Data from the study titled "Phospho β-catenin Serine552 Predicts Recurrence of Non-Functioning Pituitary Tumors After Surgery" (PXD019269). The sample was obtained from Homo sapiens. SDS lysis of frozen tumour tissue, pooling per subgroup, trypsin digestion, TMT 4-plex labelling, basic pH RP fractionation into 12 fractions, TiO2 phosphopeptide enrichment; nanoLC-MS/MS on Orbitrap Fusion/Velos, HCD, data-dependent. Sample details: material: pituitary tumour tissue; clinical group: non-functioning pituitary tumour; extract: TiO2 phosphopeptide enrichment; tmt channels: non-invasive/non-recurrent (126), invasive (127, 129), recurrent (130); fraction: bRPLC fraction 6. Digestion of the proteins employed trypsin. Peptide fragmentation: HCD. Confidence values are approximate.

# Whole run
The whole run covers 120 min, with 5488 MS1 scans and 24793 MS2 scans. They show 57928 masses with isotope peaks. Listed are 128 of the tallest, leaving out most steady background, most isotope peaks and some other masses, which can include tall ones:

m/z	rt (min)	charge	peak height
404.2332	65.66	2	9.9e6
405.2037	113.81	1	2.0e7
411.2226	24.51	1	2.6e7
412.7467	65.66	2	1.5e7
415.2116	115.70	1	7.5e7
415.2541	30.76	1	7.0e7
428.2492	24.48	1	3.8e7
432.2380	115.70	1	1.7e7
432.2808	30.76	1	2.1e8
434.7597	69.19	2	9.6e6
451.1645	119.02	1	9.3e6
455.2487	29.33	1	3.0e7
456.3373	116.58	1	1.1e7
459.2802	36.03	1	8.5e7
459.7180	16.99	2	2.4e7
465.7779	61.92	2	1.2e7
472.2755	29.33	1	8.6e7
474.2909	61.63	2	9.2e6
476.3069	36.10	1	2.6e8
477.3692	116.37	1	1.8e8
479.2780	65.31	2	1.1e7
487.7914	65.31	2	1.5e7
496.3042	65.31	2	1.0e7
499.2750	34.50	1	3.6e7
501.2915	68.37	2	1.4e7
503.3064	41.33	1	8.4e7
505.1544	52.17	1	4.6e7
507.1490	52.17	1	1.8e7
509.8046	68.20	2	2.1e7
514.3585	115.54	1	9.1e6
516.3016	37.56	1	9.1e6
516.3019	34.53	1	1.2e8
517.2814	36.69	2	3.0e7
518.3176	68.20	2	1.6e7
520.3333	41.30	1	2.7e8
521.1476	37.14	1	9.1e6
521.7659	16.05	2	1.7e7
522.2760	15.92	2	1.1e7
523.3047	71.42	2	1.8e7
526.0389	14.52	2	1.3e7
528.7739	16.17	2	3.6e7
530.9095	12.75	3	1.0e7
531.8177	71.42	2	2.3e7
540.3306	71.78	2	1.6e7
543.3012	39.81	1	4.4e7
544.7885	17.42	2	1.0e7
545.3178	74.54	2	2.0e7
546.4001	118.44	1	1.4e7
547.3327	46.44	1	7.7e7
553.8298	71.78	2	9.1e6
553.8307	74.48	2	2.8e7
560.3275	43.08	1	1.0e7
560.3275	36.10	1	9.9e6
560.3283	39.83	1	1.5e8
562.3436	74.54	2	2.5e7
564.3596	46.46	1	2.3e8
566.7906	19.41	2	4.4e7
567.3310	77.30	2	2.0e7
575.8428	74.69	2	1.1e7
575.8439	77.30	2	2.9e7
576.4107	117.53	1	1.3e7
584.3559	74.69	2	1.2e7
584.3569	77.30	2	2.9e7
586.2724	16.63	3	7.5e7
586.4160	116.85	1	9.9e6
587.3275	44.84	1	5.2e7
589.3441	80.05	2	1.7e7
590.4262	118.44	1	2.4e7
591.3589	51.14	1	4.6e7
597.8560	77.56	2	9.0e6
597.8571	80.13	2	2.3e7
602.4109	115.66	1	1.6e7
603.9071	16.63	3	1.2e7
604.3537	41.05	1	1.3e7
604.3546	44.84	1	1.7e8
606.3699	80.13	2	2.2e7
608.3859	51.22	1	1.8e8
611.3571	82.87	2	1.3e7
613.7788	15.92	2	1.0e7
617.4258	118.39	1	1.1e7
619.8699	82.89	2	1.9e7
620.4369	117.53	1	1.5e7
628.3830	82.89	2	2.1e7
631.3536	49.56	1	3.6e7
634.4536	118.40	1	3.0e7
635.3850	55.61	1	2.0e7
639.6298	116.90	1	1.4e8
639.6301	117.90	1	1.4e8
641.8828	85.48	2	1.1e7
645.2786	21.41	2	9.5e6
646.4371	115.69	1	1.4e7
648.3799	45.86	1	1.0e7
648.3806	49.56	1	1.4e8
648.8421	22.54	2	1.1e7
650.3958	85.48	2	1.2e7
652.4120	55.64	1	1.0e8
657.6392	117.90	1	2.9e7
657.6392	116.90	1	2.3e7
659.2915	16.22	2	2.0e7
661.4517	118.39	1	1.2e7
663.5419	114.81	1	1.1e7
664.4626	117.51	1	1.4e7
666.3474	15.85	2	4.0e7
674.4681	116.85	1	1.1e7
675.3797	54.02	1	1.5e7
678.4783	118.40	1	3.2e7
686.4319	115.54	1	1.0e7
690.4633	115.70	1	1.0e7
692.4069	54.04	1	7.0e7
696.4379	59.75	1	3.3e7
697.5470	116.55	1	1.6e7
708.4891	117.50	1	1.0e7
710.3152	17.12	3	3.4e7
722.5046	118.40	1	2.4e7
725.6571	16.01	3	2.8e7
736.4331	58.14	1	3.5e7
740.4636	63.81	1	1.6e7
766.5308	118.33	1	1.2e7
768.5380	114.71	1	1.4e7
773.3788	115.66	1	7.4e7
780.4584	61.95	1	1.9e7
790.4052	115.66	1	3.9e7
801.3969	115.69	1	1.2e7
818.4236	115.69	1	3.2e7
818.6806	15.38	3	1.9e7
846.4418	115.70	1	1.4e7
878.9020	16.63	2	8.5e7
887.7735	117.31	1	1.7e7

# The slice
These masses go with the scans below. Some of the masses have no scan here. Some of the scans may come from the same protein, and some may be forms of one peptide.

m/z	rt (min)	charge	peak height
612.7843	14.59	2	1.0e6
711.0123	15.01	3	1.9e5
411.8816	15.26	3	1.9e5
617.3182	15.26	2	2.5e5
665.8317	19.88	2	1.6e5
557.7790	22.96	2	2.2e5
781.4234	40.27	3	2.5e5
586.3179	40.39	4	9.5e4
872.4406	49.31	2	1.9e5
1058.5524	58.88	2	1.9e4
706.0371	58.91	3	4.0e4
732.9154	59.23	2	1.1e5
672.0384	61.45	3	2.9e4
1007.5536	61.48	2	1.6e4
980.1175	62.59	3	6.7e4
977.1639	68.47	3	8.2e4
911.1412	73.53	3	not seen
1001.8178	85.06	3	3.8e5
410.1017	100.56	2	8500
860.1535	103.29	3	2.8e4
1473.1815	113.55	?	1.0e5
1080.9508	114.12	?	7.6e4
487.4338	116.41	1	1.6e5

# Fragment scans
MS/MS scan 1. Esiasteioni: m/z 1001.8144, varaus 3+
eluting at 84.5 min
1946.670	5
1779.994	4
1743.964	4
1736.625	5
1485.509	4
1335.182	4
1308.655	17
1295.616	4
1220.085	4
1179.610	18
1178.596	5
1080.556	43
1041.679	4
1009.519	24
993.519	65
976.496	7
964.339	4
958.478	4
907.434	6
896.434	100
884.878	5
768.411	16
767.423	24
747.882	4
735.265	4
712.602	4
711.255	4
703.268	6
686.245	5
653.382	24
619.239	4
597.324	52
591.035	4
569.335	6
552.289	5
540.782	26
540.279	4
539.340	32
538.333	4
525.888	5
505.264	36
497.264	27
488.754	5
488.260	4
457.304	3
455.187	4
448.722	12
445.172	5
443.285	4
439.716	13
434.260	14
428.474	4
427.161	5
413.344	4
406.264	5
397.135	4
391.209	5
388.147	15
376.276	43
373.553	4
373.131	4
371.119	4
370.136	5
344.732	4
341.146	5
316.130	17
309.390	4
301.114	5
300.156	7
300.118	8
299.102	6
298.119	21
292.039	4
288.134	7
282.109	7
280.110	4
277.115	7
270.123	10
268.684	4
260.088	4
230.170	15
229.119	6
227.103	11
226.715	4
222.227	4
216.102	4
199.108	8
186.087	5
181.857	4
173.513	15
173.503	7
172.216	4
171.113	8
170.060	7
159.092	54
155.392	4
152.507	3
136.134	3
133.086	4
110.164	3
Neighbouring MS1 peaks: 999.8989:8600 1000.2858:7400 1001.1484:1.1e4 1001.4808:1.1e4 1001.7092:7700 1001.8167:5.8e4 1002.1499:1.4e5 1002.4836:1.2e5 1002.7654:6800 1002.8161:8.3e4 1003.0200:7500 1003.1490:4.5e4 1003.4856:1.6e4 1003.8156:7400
Ranking: no peptide assigned

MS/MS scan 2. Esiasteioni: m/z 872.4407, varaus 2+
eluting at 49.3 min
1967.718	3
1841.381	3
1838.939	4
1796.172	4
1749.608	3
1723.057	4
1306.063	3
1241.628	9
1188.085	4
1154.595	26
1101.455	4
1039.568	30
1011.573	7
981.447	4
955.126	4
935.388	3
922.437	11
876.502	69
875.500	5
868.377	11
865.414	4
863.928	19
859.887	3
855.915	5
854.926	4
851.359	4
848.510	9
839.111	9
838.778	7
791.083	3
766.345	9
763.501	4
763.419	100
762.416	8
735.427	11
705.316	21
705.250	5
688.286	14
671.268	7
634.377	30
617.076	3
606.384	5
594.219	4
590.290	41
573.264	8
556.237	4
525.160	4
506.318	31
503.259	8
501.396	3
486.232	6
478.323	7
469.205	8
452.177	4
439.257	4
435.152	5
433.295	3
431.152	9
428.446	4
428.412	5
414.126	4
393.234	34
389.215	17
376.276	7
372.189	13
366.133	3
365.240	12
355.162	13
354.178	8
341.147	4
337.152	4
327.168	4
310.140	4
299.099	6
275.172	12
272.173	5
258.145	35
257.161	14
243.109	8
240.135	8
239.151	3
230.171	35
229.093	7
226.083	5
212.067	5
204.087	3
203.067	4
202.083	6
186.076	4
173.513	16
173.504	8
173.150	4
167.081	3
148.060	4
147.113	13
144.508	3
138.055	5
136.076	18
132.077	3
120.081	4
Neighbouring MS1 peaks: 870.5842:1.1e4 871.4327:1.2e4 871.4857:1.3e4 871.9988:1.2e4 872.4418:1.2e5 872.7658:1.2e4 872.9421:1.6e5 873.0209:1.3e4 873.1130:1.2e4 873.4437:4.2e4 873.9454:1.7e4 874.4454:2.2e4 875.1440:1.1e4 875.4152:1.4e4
Ranking:
1. [+229.1629]-DGTSDFFLDGALTR (confidence 0.60)
2. something unlisted (confidence 0.40)
Source protein: Isoform 2 of Uncharacterized protein ZSWIM9 (ZSWIM9, Q86XI8-2), if the peptide is right
Identified fragments: 1039.57 is y9; 1154.60 is y10; 1241.63 is y11; 503.26 is b3; 590.29 is b4; 705.32 is b5; 981.45 is b7-18; 863.93 is precursor-17^2; 120.08 is immonium F; 230.17 is whole tag

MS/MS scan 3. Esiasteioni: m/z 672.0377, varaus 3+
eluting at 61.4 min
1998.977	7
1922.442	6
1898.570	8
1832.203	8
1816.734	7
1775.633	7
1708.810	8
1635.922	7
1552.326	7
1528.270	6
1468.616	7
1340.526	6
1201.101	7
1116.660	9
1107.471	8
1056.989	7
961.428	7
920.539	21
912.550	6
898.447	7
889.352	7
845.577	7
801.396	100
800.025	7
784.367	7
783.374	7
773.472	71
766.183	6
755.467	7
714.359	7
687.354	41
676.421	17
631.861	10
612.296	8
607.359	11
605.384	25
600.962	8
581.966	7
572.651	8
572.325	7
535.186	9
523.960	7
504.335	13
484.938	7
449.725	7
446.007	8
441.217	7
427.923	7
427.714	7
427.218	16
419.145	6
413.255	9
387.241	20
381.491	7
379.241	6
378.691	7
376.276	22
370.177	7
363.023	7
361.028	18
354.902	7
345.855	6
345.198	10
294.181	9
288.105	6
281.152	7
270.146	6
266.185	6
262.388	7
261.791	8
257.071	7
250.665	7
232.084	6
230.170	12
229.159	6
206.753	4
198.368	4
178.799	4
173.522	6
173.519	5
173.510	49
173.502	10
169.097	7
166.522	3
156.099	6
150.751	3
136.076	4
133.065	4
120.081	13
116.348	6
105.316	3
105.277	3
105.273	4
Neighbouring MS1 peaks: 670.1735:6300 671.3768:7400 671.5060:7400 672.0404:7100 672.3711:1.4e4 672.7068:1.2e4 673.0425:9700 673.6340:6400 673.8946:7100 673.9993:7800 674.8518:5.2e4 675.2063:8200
Ranking:
1. [+229.1629]-DINDNPPVFPATQK[+229.1629] (confidence 0.99)
Source protein: Protocadherin alpha-4 (PCDHA4, Q9UN74) (or a close relative)
Identified fragments: 376.28 is y1; 504.34 is y2; 605.38 is y3; 676.42 is y4; 773.47 is y5; 387.24 is y5^2; 920.54 is y6; 1116.66 is y8; 607.36 is y9^2; 345.20 is b1; 572.33 is b3; 687.35 is b4; 801.40 is b5; 898.45 is b6; 755.47 is y5-18; 784.37 is b5-17; 169.10 is PA internal; 270.15 is PAT internal; 294.18 is PPV internal; 120.08 is immonium F; 230.17 is whole tag

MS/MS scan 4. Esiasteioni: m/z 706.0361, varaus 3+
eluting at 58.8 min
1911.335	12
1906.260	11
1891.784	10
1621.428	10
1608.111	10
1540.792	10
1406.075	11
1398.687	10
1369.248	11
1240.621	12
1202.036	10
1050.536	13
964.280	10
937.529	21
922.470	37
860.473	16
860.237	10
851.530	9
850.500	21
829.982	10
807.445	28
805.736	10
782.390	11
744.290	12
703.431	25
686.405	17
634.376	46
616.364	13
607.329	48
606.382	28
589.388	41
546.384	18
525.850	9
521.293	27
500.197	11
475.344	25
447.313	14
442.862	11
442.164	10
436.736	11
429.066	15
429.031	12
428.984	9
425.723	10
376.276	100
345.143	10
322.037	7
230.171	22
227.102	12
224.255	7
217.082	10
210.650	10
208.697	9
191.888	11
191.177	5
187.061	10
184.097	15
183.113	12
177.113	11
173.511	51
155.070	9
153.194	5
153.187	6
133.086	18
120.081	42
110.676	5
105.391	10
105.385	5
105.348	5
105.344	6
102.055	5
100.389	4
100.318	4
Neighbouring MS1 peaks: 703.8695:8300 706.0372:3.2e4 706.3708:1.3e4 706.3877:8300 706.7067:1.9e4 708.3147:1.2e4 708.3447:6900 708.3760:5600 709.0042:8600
Ranking:
1. [+229.1629]-VYDVTDQESFNNVK[+229.1629] (confidence 0.99)
Source protein: Ras-related protein Rab-1A (RAB1A, P62820)
Identified fragments: 376.28 is y1; 475.34 is y2; 589.39 is y3; 703.43 is y4; 850.50 is y5; 937.53 is y6; 607.33 is b3; 807.45 is b5; 922.47 is b6; 1050.54 is b7; 686.41 is y4-17; 345.14 is TDQ internal; 102.06 is immonium E; 120.08 is immonium F; 230.17 is whole tag

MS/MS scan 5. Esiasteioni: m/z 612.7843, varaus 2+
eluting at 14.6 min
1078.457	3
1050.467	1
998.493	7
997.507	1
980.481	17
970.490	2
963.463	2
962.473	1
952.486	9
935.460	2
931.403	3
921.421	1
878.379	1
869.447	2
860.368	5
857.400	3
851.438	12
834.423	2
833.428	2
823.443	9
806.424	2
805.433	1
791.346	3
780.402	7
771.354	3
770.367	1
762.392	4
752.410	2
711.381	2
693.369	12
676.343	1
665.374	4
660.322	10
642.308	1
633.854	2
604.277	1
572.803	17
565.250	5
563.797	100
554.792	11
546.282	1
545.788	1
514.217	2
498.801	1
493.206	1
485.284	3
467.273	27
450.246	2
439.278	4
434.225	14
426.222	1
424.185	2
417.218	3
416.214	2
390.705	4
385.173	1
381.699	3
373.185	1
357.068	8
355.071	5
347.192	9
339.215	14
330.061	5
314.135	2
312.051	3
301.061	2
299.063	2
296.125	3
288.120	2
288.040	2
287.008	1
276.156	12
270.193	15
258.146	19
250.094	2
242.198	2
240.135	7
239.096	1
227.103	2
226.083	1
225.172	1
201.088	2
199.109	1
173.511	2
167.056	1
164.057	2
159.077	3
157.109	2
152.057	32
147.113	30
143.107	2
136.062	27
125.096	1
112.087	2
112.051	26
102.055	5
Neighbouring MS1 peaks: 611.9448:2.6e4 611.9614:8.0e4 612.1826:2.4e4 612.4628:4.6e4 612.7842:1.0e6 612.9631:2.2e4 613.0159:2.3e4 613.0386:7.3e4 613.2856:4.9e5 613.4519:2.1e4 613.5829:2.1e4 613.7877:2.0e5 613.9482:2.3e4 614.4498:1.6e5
Ranking:
1. [+229.1629]-S[+79.9663]APPMEGAR (confidence 0.65)
2. [+229.1629]-S[+79.9663]APPEMGAR (confidence 0.05)
3. something unlisted (confidence 0.30)
Two adjacent residues could be the other way round.
Source protein: Prostate tumor-overexpressed gene 1 protein (PTOV1, Q86YD1), if the peptide is right
Identified fragments, taking the likeliest candidate: 660.32 is y6; 565.25 is b3; 1050.47 is b8; 157.11 is y1-18; 642.31 is y6-18; 467.27 is b3-98; 952.49 is b8-98; 563.80 is precursor-98^2; 604.28 is precursor-17^2; 102.06 is immonium E; 112.09 is immonium R-17

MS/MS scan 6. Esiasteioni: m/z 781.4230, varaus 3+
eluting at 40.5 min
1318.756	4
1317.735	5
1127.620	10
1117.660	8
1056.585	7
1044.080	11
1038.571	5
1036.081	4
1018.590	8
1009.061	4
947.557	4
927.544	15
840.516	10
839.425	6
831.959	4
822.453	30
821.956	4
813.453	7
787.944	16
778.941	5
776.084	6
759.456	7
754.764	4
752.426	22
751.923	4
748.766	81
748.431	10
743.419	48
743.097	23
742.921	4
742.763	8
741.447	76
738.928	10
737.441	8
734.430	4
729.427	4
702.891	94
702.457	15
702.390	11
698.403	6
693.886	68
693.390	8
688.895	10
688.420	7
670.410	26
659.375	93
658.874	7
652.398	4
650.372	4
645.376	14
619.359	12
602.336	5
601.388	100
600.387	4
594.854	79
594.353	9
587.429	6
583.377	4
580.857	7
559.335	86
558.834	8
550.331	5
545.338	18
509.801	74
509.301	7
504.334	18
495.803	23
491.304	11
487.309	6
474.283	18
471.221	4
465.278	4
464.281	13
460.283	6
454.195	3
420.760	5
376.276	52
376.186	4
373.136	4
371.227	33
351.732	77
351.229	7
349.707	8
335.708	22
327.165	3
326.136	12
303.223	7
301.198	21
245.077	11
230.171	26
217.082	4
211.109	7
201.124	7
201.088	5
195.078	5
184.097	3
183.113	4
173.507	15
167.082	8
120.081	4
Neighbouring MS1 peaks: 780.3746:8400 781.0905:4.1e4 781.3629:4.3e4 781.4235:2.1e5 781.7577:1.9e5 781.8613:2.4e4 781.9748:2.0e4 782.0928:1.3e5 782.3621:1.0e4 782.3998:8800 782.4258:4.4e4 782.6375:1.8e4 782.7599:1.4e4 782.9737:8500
Ranking:
1. [+229.1629]-K[+229.1629]N[+0.9840]GSTAVAESVAS[+79.9663]PQK[+229.1629] (confidence 0.90)
Source protein: TP53-binding protein 1 (TP53BP1, Q12888)
Identified fragments: 376.28 is y1; 504.33 is y2; 601.39 is y3; 301.20 is y3^2; 839.43 is y5; 587.43 is b1; 702.46 is b2; 351.73 is b2^2; 947.56 is b5; 474.28 is b5^2; 1018.59 is b6; 509.80 is b6^2; 1117.66 is b7; 559.34 is b7^2; 594.85 is b8^2; 1317.74 is b9; 659.38 is b9^2; 702.89 is b10^2; 752.43 is b11^2; 787.94 is b12^2; 487.31 is y2-17; 583.38 is y3-18; 670.41 is y4-98; 335.71 is y4-98^2; 376.19 is y4-17^2; 741.45 is y5-98; 371.23 is y5-98^2; 840.52 is y6-98; 420.76 is y6-98^2; 927.54 is y7-98; 464.28 is y7-98^2; 1056.59 is y8-98; 1127.62 is y9-98; 465.28 is b5-18^2; 550.33 is b7-18^2; 650.37 is b9-18^2; 693.89 is b10-18^2; 743.42 is b11-18^2; 778.94 is b12-18^2; 822.45 is b13-98^2; 748.77 is precursor-98^3; 201.09 is AE internal; 217.08 is ES internal; 230.17 is whole tag

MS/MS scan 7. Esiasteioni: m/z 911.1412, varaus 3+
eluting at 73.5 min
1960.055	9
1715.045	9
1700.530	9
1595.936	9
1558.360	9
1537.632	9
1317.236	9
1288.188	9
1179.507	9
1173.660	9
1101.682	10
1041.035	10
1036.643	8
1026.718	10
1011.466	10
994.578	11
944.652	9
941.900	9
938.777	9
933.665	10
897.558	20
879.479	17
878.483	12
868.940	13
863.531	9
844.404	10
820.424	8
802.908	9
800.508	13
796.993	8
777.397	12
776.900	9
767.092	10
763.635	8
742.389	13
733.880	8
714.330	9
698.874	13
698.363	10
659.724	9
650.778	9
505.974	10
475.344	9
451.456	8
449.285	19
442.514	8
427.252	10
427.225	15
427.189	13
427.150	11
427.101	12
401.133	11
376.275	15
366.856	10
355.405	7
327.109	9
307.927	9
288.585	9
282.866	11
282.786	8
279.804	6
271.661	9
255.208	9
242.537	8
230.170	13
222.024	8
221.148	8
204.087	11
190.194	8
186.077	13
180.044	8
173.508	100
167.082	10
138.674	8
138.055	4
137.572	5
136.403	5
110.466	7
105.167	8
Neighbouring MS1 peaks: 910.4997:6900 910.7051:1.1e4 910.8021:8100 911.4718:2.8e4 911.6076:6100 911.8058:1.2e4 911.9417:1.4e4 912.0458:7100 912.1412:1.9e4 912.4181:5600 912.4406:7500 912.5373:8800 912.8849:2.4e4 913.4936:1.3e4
Ranking:
1. [+229.1629]-EK[+229.1629]FPEFC[+57.0215]SS[+79.9663]PSPPVEVK[+229.1629] (confidence 0.75)
2. [+229.1629]-EK[+229.1629]FPEFC[+57.0215]SSPS[+79.9663]PPVEVK[+229.1629] (confidence 0.20)
Localization is not certain.
Source protein: Integrator complex subunit 3 (INTS3, Q68E01)
Identified fragments, taking the likeliest candidate: 376.28 is y1; 475.34 is y2; 800.51 is y5; 897.56 is y6; 449.29 is y6^2; 863.53 is b3; 698.87 is b7^2; 742.39 is b8^2; 733.88 is b8-17^2; 776.90 is b9-98^2; 868.94 is b11-98^2; 878.48 is precursor-98^3; 230.17 is whole tag; 777.40 is b9-98^2 isotope

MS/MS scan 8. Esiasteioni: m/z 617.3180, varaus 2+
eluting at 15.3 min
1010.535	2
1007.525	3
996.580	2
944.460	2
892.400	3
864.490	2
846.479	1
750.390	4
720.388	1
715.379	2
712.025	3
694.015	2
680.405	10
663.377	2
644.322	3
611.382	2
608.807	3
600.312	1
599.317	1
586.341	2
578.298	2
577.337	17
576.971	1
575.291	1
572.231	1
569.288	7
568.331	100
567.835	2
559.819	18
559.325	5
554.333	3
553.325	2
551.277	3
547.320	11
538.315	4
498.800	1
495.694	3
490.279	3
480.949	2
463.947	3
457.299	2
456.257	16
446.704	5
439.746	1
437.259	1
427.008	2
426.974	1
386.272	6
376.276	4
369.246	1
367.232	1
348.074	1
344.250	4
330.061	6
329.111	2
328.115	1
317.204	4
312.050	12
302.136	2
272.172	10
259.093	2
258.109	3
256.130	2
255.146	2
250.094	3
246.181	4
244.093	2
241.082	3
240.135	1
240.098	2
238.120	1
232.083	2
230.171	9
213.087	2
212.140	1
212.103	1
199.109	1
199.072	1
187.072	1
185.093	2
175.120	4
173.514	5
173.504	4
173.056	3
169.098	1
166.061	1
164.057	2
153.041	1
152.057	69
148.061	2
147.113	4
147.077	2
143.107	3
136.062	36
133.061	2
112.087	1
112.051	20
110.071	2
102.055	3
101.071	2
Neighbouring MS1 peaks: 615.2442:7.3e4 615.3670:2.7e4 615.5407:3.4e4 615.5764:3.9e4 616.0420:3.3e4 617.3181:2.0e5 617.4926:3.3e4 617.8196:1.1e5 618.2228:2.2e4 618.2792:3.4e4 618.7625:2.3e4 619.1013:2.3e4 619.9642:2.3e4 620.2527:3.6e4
Ranking:
1. [+229.1629]-RPQS[+79.9663]PSPR (confidence 0.98)
Source protein: Protein SCAF11 (SCAF11, Q99590)
Identified fragments: 175.12 is y1; 272.17 is y2; 456.26 is y4; 386.27 is b1; 611.38 is b3; 255.15 is y2-17; 750.39 is y7-98; 680.41 is b4-98; 864.49 is b6-98; 944.46 is b6-18; 568.33 is precursor-98^2; 608.81 is precursor-17^2; 101.07 is immonium Q; 112.09 is immonium R-17; 230.17 is whole tag

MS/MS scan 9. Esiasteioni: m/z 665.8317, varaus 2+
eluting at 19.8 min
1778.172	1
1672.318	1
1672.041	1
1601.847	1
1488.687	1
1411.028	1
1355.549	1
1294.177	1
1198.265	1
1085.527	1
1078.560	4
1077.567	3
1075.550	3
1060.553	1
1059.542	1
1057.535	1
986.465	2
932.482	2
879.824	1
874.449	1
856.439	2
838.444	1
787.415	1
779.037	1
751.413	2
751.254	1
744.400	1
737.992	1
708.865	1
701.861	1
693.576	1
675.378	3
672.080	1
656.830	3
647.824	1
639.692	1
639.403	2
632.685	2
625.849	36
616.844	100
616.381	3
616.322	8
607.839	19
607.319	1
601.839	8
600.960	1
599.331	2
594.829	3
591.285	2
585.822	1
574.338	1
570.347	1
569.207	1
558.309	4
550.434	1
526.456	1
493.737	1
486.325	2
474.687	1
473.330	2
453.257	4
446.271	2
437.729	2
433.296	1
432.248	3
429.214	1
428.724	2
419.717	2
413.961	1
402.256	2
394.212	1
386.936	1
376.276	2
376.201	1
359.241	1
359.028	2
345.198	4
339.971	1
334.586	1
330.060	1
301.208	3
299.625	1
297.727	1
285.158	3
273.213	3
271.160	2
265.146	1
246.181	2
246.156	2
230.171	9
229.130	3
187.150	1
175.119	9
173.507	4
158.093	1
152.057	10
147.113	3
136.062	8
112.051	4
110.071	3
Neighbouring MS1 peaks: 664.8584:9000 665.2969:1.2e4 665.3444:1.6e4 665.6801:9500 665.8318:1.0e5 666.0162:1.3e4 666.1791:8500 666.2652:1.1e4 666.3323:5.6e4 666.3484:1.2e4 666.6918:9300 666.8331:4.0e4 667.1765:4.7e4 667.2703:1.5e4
Ranking:
1. [+229.1629]-ATSS[+79.9663]TQSLAR (confidence 0.70)
2. [+229.1629]-ATS[+79.9663]STQSLAR (confidence 0.25)
Localization is not certain.
Source protein: Nuclear mitotic apparatus protein 1 (NUMA1, Q14980)
Identified fragments, taking the likeliest candidate: 175.12 is y1; 246.16 is y2; 359.24 is y3; 446.27 is y4; 574.34 is y5; 675.38 is y6; 301.21 is b1; 402.26 is b2; 158.09 is y1-17; 229.13 is y2-17; 744.40 is y7-98; 932.48 is y9-98; 558.31 is b4-98; 787.42 is b6-98; 874.45 is b7-98; 273.21 is a1; 616.84 is precursor-98^2; 656.83 is precursor-18^2; 230.17 is whole tag

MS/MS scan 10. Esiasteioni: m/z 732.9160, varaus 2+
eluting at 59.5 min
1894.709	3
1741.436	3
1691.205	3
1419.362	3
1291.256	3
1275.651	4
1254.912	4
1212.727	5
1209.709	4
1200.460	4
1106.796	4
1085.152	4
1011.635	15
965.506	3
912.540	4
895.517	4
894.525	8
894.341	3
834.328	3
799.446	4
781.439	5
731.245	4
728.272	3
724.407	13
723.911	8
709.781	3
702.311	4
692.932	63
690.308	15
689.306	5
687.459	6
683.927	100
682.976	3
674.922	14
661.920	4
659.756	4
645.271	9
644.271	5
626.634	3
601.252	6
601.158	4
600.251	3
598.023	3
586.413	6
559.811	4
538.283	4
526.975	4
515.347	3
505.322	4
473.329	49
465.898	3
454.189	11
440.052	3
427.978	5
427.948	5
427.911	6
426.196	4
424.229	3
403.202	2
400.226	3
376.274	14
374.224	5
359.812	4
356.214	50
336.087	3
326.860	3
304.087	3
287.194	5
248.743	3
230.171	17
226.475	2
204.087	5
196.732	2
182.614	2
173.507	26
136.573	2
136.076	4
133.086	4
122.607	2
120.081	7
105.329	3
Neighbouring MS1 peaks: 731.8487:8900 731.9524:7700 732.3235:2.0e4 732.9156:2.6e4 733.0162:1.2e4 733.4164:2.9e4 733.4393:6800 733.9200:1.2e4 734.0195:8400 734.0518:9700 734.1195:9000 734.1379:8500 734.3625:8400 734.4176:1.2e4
Ranking:
1. [+229.1629]-GS[+79.9663]PNLTLPK[+229.1629] (confidence 0.99)
Source protein: Tyrosine-protein phosphatase non-receptor type 13 (PTPN13, Q12923)
Identified fragments: 376.27 is y1; 473.33 is y2; 586.41 is y3; 687.46 is y4; 1011.64 is y7; 287.19 is b1; 454.19 is b2; 356.21 is b2-98; 781.44 is b6-98; 894.53 is b7-98; 426.20 is a2; 683.93 is precursor-98^2; 723.91 is precursor-18^2; 724.41 is precursor-17^2; 230.17 is whole tag

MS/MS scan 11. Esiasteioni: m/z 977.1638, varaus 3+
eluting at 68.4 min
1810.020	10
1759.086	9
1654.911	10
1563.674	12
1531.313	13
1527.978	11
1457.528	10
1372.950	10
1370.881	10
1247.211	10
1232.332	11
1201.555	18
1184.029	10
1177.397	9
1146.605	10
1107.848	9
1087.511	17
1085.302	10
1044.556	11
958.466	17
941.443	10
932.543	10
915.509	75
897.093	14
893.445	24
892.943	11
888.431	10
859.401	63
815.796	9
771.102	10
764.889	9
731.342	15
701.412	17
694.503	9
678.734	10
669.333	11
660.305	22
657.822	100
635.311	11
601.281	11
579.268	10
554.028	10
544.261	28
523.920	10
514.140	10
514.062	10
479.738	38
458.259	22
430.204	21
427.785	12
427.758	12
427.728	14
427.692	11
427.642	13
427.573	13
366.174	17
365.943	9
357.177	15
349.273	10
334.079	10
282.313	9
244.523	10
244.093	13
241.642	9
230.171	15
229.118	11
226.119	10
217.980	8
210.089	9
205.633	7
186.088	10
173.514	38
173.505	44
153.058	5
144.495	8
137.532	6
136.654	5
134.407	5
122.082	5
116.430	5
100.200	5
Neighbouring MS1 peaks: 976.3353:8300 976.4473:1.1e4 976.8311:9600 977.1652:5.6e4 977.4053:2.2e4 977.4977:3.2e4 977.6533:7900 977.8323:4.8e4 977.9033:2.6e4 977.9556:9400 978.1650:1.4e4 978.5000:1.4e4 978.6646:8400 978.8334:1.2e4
Ranking:
1. [+229.1629]-GDEEAQVENLITANATEPQK[+229.1629]AEN (confidence 0.90)
Source protein: FXYD domain-containing ion transport regulator 6 (FXYD6, Q9H0Q3)
Identified fragments: 915.51 is y6; 458.26 is y6^2; 1044.56 is y7; 660.31 is b4; 731.34 is b5; 859.40 is b6; 958.47 is b7; 1087.51 is b8; 1201.56 is b9; 244.09 is y2-18; 941.44 is b7-17; 357.18 is QVE internal; 230.17 is whole tag

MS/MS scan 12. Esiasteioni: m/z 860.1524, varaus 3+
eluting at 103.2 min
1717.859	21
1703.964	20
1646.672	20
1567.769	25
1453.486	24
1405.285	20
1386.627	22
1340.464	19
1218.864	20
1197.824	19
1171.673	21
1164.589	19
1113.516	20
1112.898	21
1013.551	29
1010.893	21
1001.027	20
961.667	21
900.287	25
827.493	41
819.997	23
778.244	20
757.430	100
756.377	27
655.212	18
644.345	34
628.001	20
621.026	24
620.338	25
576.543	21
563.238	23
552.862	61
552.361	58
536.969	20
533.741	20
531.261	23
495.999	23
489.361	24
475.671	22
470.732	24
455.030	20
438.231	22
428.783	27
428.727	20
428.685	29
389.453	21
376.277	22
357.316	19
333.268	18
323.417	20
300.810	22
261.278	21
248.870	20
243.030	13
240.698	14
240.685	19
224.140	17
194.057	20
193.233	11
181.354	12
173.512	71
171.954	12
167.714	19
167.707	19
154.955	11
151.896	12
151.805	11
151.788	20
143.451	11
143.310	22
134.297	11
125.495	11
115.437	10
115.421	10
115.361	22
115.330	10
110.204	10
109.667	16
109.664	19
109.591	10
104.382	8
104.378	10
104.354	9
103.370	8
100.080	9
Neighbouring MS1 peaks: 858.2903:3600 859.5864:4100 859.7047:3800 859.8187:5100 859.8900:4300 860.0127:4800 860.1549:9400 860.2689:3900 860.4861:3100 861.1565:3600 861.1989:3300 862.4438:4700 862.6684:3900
Ranking:
1. [+229.1629]-EGDIIPPLTGAT[+79.9663]PPLIGHLK[+229.1629] as its M+1 isotope (confidence 0.50)
2. [+229.1629]-EGDIIPPLT[+79.9663]GATPPLIGHLK[+229.1629] as its M+1 isotope (confidence 0.20)
3. something unlisted (confidence 0.30)
Localization is not certain.
Source protein: TP53-binding protein 1 (TP53BP1, Q12888), if the peptide is right
Identified fragments, taking the likeliest candidate: 376.28 is y1; 489.36 is y2; 552.36 is y8^2; 531.26 is b3; 644.35 is b4; 757.43 is b5; 552.86 is y8^2 isotope

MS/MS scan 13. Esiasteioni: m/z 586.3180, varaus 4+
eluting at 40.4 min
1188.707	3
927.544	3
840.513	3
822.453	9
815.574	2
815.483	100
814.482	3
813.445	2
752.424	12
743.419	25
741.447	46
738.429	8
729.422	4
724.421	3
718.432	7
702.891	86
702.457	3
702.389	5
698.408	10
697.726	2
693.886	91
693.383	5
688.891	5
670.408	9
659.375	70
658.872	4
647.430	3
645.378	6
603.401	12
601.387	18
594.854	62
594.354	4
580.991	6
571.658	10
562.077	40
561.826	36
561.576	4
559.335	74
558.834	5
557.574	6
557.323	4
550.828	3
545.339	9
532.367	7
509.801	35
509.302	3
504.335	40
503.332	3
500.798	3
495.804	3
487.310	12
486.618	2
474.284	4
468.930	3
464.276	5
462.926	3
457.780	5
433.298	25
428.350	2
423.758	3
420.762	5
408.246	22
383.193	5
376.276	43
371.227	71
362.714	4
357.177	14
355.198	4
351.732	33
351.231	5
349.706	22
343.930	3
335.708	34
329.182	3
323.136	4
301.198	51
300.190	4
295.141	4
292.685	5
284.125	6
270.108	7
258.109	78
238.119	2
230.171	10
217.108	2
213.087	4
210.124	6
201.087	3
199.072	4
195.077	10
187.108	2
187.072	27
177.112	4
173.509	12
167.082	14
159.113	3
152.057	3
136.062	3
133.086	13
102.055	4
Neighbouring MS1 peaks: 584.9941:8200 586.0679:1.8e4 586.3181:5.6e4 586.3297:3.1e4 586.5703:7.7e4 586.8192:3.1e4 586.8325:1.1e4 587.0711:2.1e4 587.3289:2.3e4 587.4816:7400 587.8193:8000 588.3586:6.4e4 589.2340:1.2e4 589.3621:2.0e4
Same neutral mass as scan 6, in a different charge state and at about the same time. Recurring here: scan 6's b8^2, b9^2, b10^2, b11^2, y1, y2, y3 and y3^2.
Ranking:
1. [+229.1629]-K[+229.1629]N[+0.9840]GSTAVAESVAS[+79.9663]PQK[+229.1629] (confidence 0.70)
2. something unlisted (confidence 0.30)
Source protein: TP53-binding protein 1 (TP53BP1, Q12888), if the peptide is right
Identified fragments: 376.28 is y1; 504.34 is y2; 601.39 is y3; 301.20 is y3^2; 702.46 is b2; 351.73 is b2^2; 423.76 is b4^2; 474.28 is b5^2; 509.80 is b6^2; 559.34 is b7^2; 1188.71 is b8; 594.85 is b8^2; 659.38 is b9^2; 702.89 is b10^2; 752.42 is b11^2; 487.31 is y2-17; 292.69 is y3-17^2; 670.41 is y4-98; 335.71 is y4-98^2; 741.45 is y5-98; 371.23 is y5-98^2; 840.51 is y6-98; 420.76 is y6-98^2; 927.54 is y7-98; 464.28 is y7-98^2; 500.80 is b6-18^2; 550.83 is b7-17^2; 693.89 is b10-18^2; 743.42 is b11-18^2; 822.45 is b13-98^2; 561.83 is precursor-98^4; 159.11 is SV-28 internal; 187.11 is SV internal; 201.09 is AE internal; 102.06 is immonium E; 230.17 is whole tag; 562.08 is precursor-98^4 isotope

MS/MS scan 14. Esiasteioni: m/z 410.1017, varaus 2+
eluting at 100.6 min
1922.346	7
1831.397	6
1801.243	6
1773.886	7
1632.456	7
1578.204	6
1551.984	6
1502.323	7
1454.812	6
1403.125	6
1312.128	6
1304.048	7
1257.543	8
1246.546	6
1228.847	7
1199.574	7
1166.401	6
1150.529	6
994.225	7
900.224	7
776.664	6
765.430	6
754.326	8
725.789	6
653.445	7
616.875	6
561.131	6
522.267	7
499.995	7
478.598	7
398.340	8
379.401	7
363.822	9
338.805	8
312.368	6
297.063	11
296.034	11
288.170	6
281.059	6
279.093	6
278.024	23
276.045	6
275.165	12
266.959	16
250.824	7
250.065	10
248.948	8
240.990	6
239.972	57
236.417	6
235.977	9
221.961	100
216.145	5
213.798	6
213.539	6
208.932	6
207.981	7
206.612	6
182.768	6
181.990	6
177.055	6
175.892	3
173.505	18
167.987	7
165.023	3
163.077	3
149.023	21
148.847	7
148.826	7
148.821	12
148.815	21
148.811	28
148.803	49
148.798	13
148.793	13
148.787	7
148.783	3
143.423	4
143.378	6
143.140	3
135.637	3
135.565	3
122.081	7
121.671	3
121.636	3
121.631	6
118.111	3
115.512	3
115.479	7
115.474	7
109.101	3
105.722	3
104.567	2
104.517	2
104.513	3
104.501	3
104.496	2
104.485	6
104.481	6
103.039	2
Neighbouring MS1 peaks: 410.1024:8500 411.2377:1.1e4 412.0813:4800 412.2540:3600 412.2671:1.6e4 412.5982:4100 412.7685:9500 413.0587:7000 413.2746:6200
Ranking: not identified

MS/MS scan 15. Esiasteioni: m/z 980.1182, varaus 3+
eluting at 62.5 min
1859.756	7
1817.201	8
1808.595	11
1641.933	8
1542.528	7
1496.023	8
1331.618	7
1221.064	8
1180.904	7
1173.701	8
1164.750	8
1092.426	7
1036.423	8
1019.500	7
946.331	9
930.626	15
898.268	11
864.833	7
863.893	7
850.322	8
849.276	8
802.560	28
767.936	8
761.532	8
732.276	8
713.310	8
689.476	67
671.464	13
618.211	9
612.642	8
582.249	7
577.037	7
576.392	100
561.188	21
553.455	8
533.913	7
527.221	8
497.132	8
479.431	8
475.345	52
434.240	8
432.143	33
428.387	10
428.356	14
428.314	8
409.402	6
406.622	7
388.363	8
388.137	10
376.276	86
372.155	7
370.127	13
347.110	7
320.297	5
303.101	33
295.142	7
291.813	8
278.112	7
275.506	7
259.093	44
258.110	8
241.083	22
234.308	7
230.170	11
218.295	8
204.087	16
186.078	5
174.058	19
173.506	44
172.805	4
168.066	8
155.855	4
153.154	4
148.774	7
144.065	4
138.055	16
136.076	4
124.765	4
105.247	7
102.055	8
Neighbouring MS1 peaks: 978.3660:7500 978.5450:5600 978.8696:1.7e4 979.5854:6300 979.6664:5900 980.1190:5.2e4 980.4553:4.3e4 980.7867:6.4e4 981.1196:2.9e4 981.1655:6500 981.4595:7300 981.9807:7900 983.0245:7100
Ranking:
1. [+42.0106]-MEEEGGSSGGAAGTSADGGDGGEQLLTVK[+229.1629] (confidence 0.90)
Source protein: Ribosomal protein S6 kinase alpha-5 (RPS6KA5, O75582)
Identified fragments: 376.28 is y1; 475.35 is y2; 576.39 is y3; 689.48 is y4; 802.56 is y5; 930.63 is y6; 1173.70 is y9; 174.06 is b1; 303.10 is b2; 432.14 is b3; 561.19 is b4; 618.21 is b5; 671.46 is y4-18; 241.08 is EE-18 internal; 258.11 is EQ internal; 259.09 is EE internal; 370.13 is EEE-18 internal; 372.16 is GGEQ internal; 388.14 is EEE internal; 102.06 is immonium E; 230.17 is whole tag

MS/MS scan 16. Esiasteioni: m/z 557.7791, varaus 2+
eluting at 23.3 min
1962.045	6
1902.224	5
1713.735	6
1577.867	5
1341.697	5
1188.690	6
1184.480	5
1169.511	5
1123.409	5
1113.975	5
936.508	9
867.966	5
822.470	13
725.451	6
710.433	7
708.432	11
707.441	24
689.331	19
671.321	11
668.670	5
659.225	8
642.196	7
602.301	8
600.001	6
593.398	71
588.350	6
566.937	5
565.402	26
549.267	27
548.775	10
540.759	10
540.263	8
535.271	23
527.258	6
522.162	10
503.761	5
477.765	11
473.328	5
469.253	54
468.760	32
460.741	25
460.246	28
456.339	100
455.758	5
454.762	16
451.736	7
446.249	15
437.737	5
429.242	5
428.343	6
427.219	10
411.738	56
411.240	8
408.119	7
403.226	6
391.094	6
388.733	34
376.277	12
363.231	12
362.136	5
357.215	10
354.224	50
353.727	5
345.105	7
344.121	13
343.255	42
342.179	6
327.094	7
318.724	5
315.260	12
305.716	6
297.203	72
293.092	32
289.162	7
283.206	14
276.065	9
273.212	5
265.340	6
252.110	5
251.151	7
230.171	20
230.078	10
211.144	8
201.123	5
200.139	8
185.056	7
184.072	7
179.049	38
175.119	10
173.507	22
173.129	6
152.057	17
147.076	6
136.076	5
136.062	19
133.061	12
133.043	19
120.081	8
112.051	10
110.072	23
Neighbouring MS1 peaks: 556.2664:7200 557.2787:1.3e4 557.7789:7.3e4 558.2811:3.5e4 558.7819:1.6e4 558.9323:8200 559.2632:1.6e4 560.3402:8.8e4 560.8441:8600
Ranking:
1. [+229.1629]-IIHNN[+0.9840]NC[+57.0215] (confidence 0.99)
Source protein: Prolactin (PRL, P01236)
Identified fragments: 179.05 is y1; 293.09 is y2; 408.12 is y3; 522.16 is y4; 659.23 is y5; 343.26 is b1; 456.34 is b2; 593.40 is b3; 707.44 is b4; 354.22 is b4^2; 822.47 is b5; 411.74 is b5^2; 936.51 is b6; 468.76 is b6^2; 276.07 is y2-17; 391.09 is y3-17; 642.20 is y5-17; 403.23 is b5-17^2; 460.25 is b6-17^2; 315.26 is a1; 428.34 is a2; 565.40 is a3; 548.78 is precursor-18^2; 549.27 is precursor-17^2; 230.08 is NN[+0.9840] internal; 251.15 is IH internal; 252.11 is HN internal; 344.12 is NN[+0.9840]N internal; 110.07 is immonium H; 133.04 is immonium C(cam); 230.17 is whole tag

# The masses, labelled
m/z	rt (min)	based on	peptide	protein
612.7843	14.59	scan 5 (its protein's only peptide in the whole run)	[+229.1629]-S[+79.9663]APPMEGAR (uncertain)	PTOV1, if the peptide is right (rests on one peptide)
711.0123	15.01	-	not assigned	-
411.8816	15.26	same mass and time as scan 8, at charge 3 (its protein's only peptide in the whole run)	[+229.1629]-RPQS[+79.9663]PSPR	SCAF11 (rests on one peptide)
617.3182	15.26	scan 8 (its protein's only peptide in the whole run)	[+229.1629]-RPQS[+79.9663]PSPR	SCAF11 (rests on one peptide)
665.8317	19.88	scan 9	[+229.1629]-ATSS[+79.9663]TQSLAR (site uncertain)	NUMA1
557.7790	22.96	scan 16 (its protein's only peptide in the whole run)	[+229.1629]-IIHNN[+0.9840]NC[+57.0215]	PRL (rests on one peptide)
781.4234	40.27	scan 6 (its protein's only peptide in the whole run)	[+229.1629]-K[+229.1629]N[+0.9840]GSTAVAESVAS[+79.9663]PQK[+229.1629]	TP53BP1 (rests on one peptide)
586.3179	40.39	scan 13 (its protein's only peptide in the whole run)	[+229.1629]-K[+229.1629]N[+0.9840]GSTAVAESVAS[+79.9663]PQK[+229.1629] (uncertain)	TP53BP1, if the peptide is right (rests on one peptide)
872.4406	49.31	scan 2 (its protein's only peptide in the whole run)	[+229.1629]-DGTSDFFLDGALTR (uncertain)	ZSWIM9, if the peptide is right (rests on one peptide)
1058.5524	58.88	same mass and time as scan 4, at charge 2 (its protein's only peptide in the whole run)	[+229.1629]-VYDVTDQESFNNVK[+229.1629]	RAB1A (rests on one peptide)
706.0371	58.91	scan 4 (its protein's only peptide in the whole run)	[+229.1629]-VYDVTDQESFNNVK[+229.1629]	RAB1A (rests on one peptide)
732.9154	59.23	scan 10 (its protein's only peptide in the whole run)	[+229.1629]-GS[+79.9663]PNLTLPK[+229.1629]	PTPN13 (rests on one peptide)
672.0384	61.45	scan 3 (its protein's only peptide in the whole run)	[+229.1629]-DINDNPPVFPATQK[+229.1629]	PCDHA4 (or a close relative) (rests on one peptide)
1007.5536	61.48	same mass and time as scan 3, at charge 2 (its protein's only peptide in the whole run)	[+229.1629]-DINDNPPVFPATQK[+229.1629]	PCDHA4 (or a close relative) (rests on one peptide)
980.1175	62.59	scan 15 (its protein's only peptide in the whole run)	[+42.0106]-MEEEGGSSGGAAGTSADGGDGGEQLLTVK[+229.1629]	RPS6KA5 (rests on one peptide)
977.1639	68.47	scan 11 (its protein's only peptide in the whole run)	[+229.1629]-GDEEAQVENLITANATEPQK[+229.1629]AEN	FXYD6 (rests on one peptide)
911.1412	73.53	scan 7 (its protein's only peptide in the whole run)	[+229.1629]-EK[+229.1629]FPEFC[+57.0215]SS[+79.9663]PSPPVEVK[+229.1629] (site uncertain)	INTS3 (rests on one peptide)
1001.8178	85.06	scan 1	not assigned	-
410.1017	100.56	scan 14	not assigned	-
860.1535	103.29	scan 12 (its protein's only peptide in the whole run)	[+229.1629]-EGDIIPPLTGAT[+79.9663]PPLIGHLK[+229.1629] as its M+1 isotope (uncertain)	TP53BP1, if the peptide is right (rests on one peptide)
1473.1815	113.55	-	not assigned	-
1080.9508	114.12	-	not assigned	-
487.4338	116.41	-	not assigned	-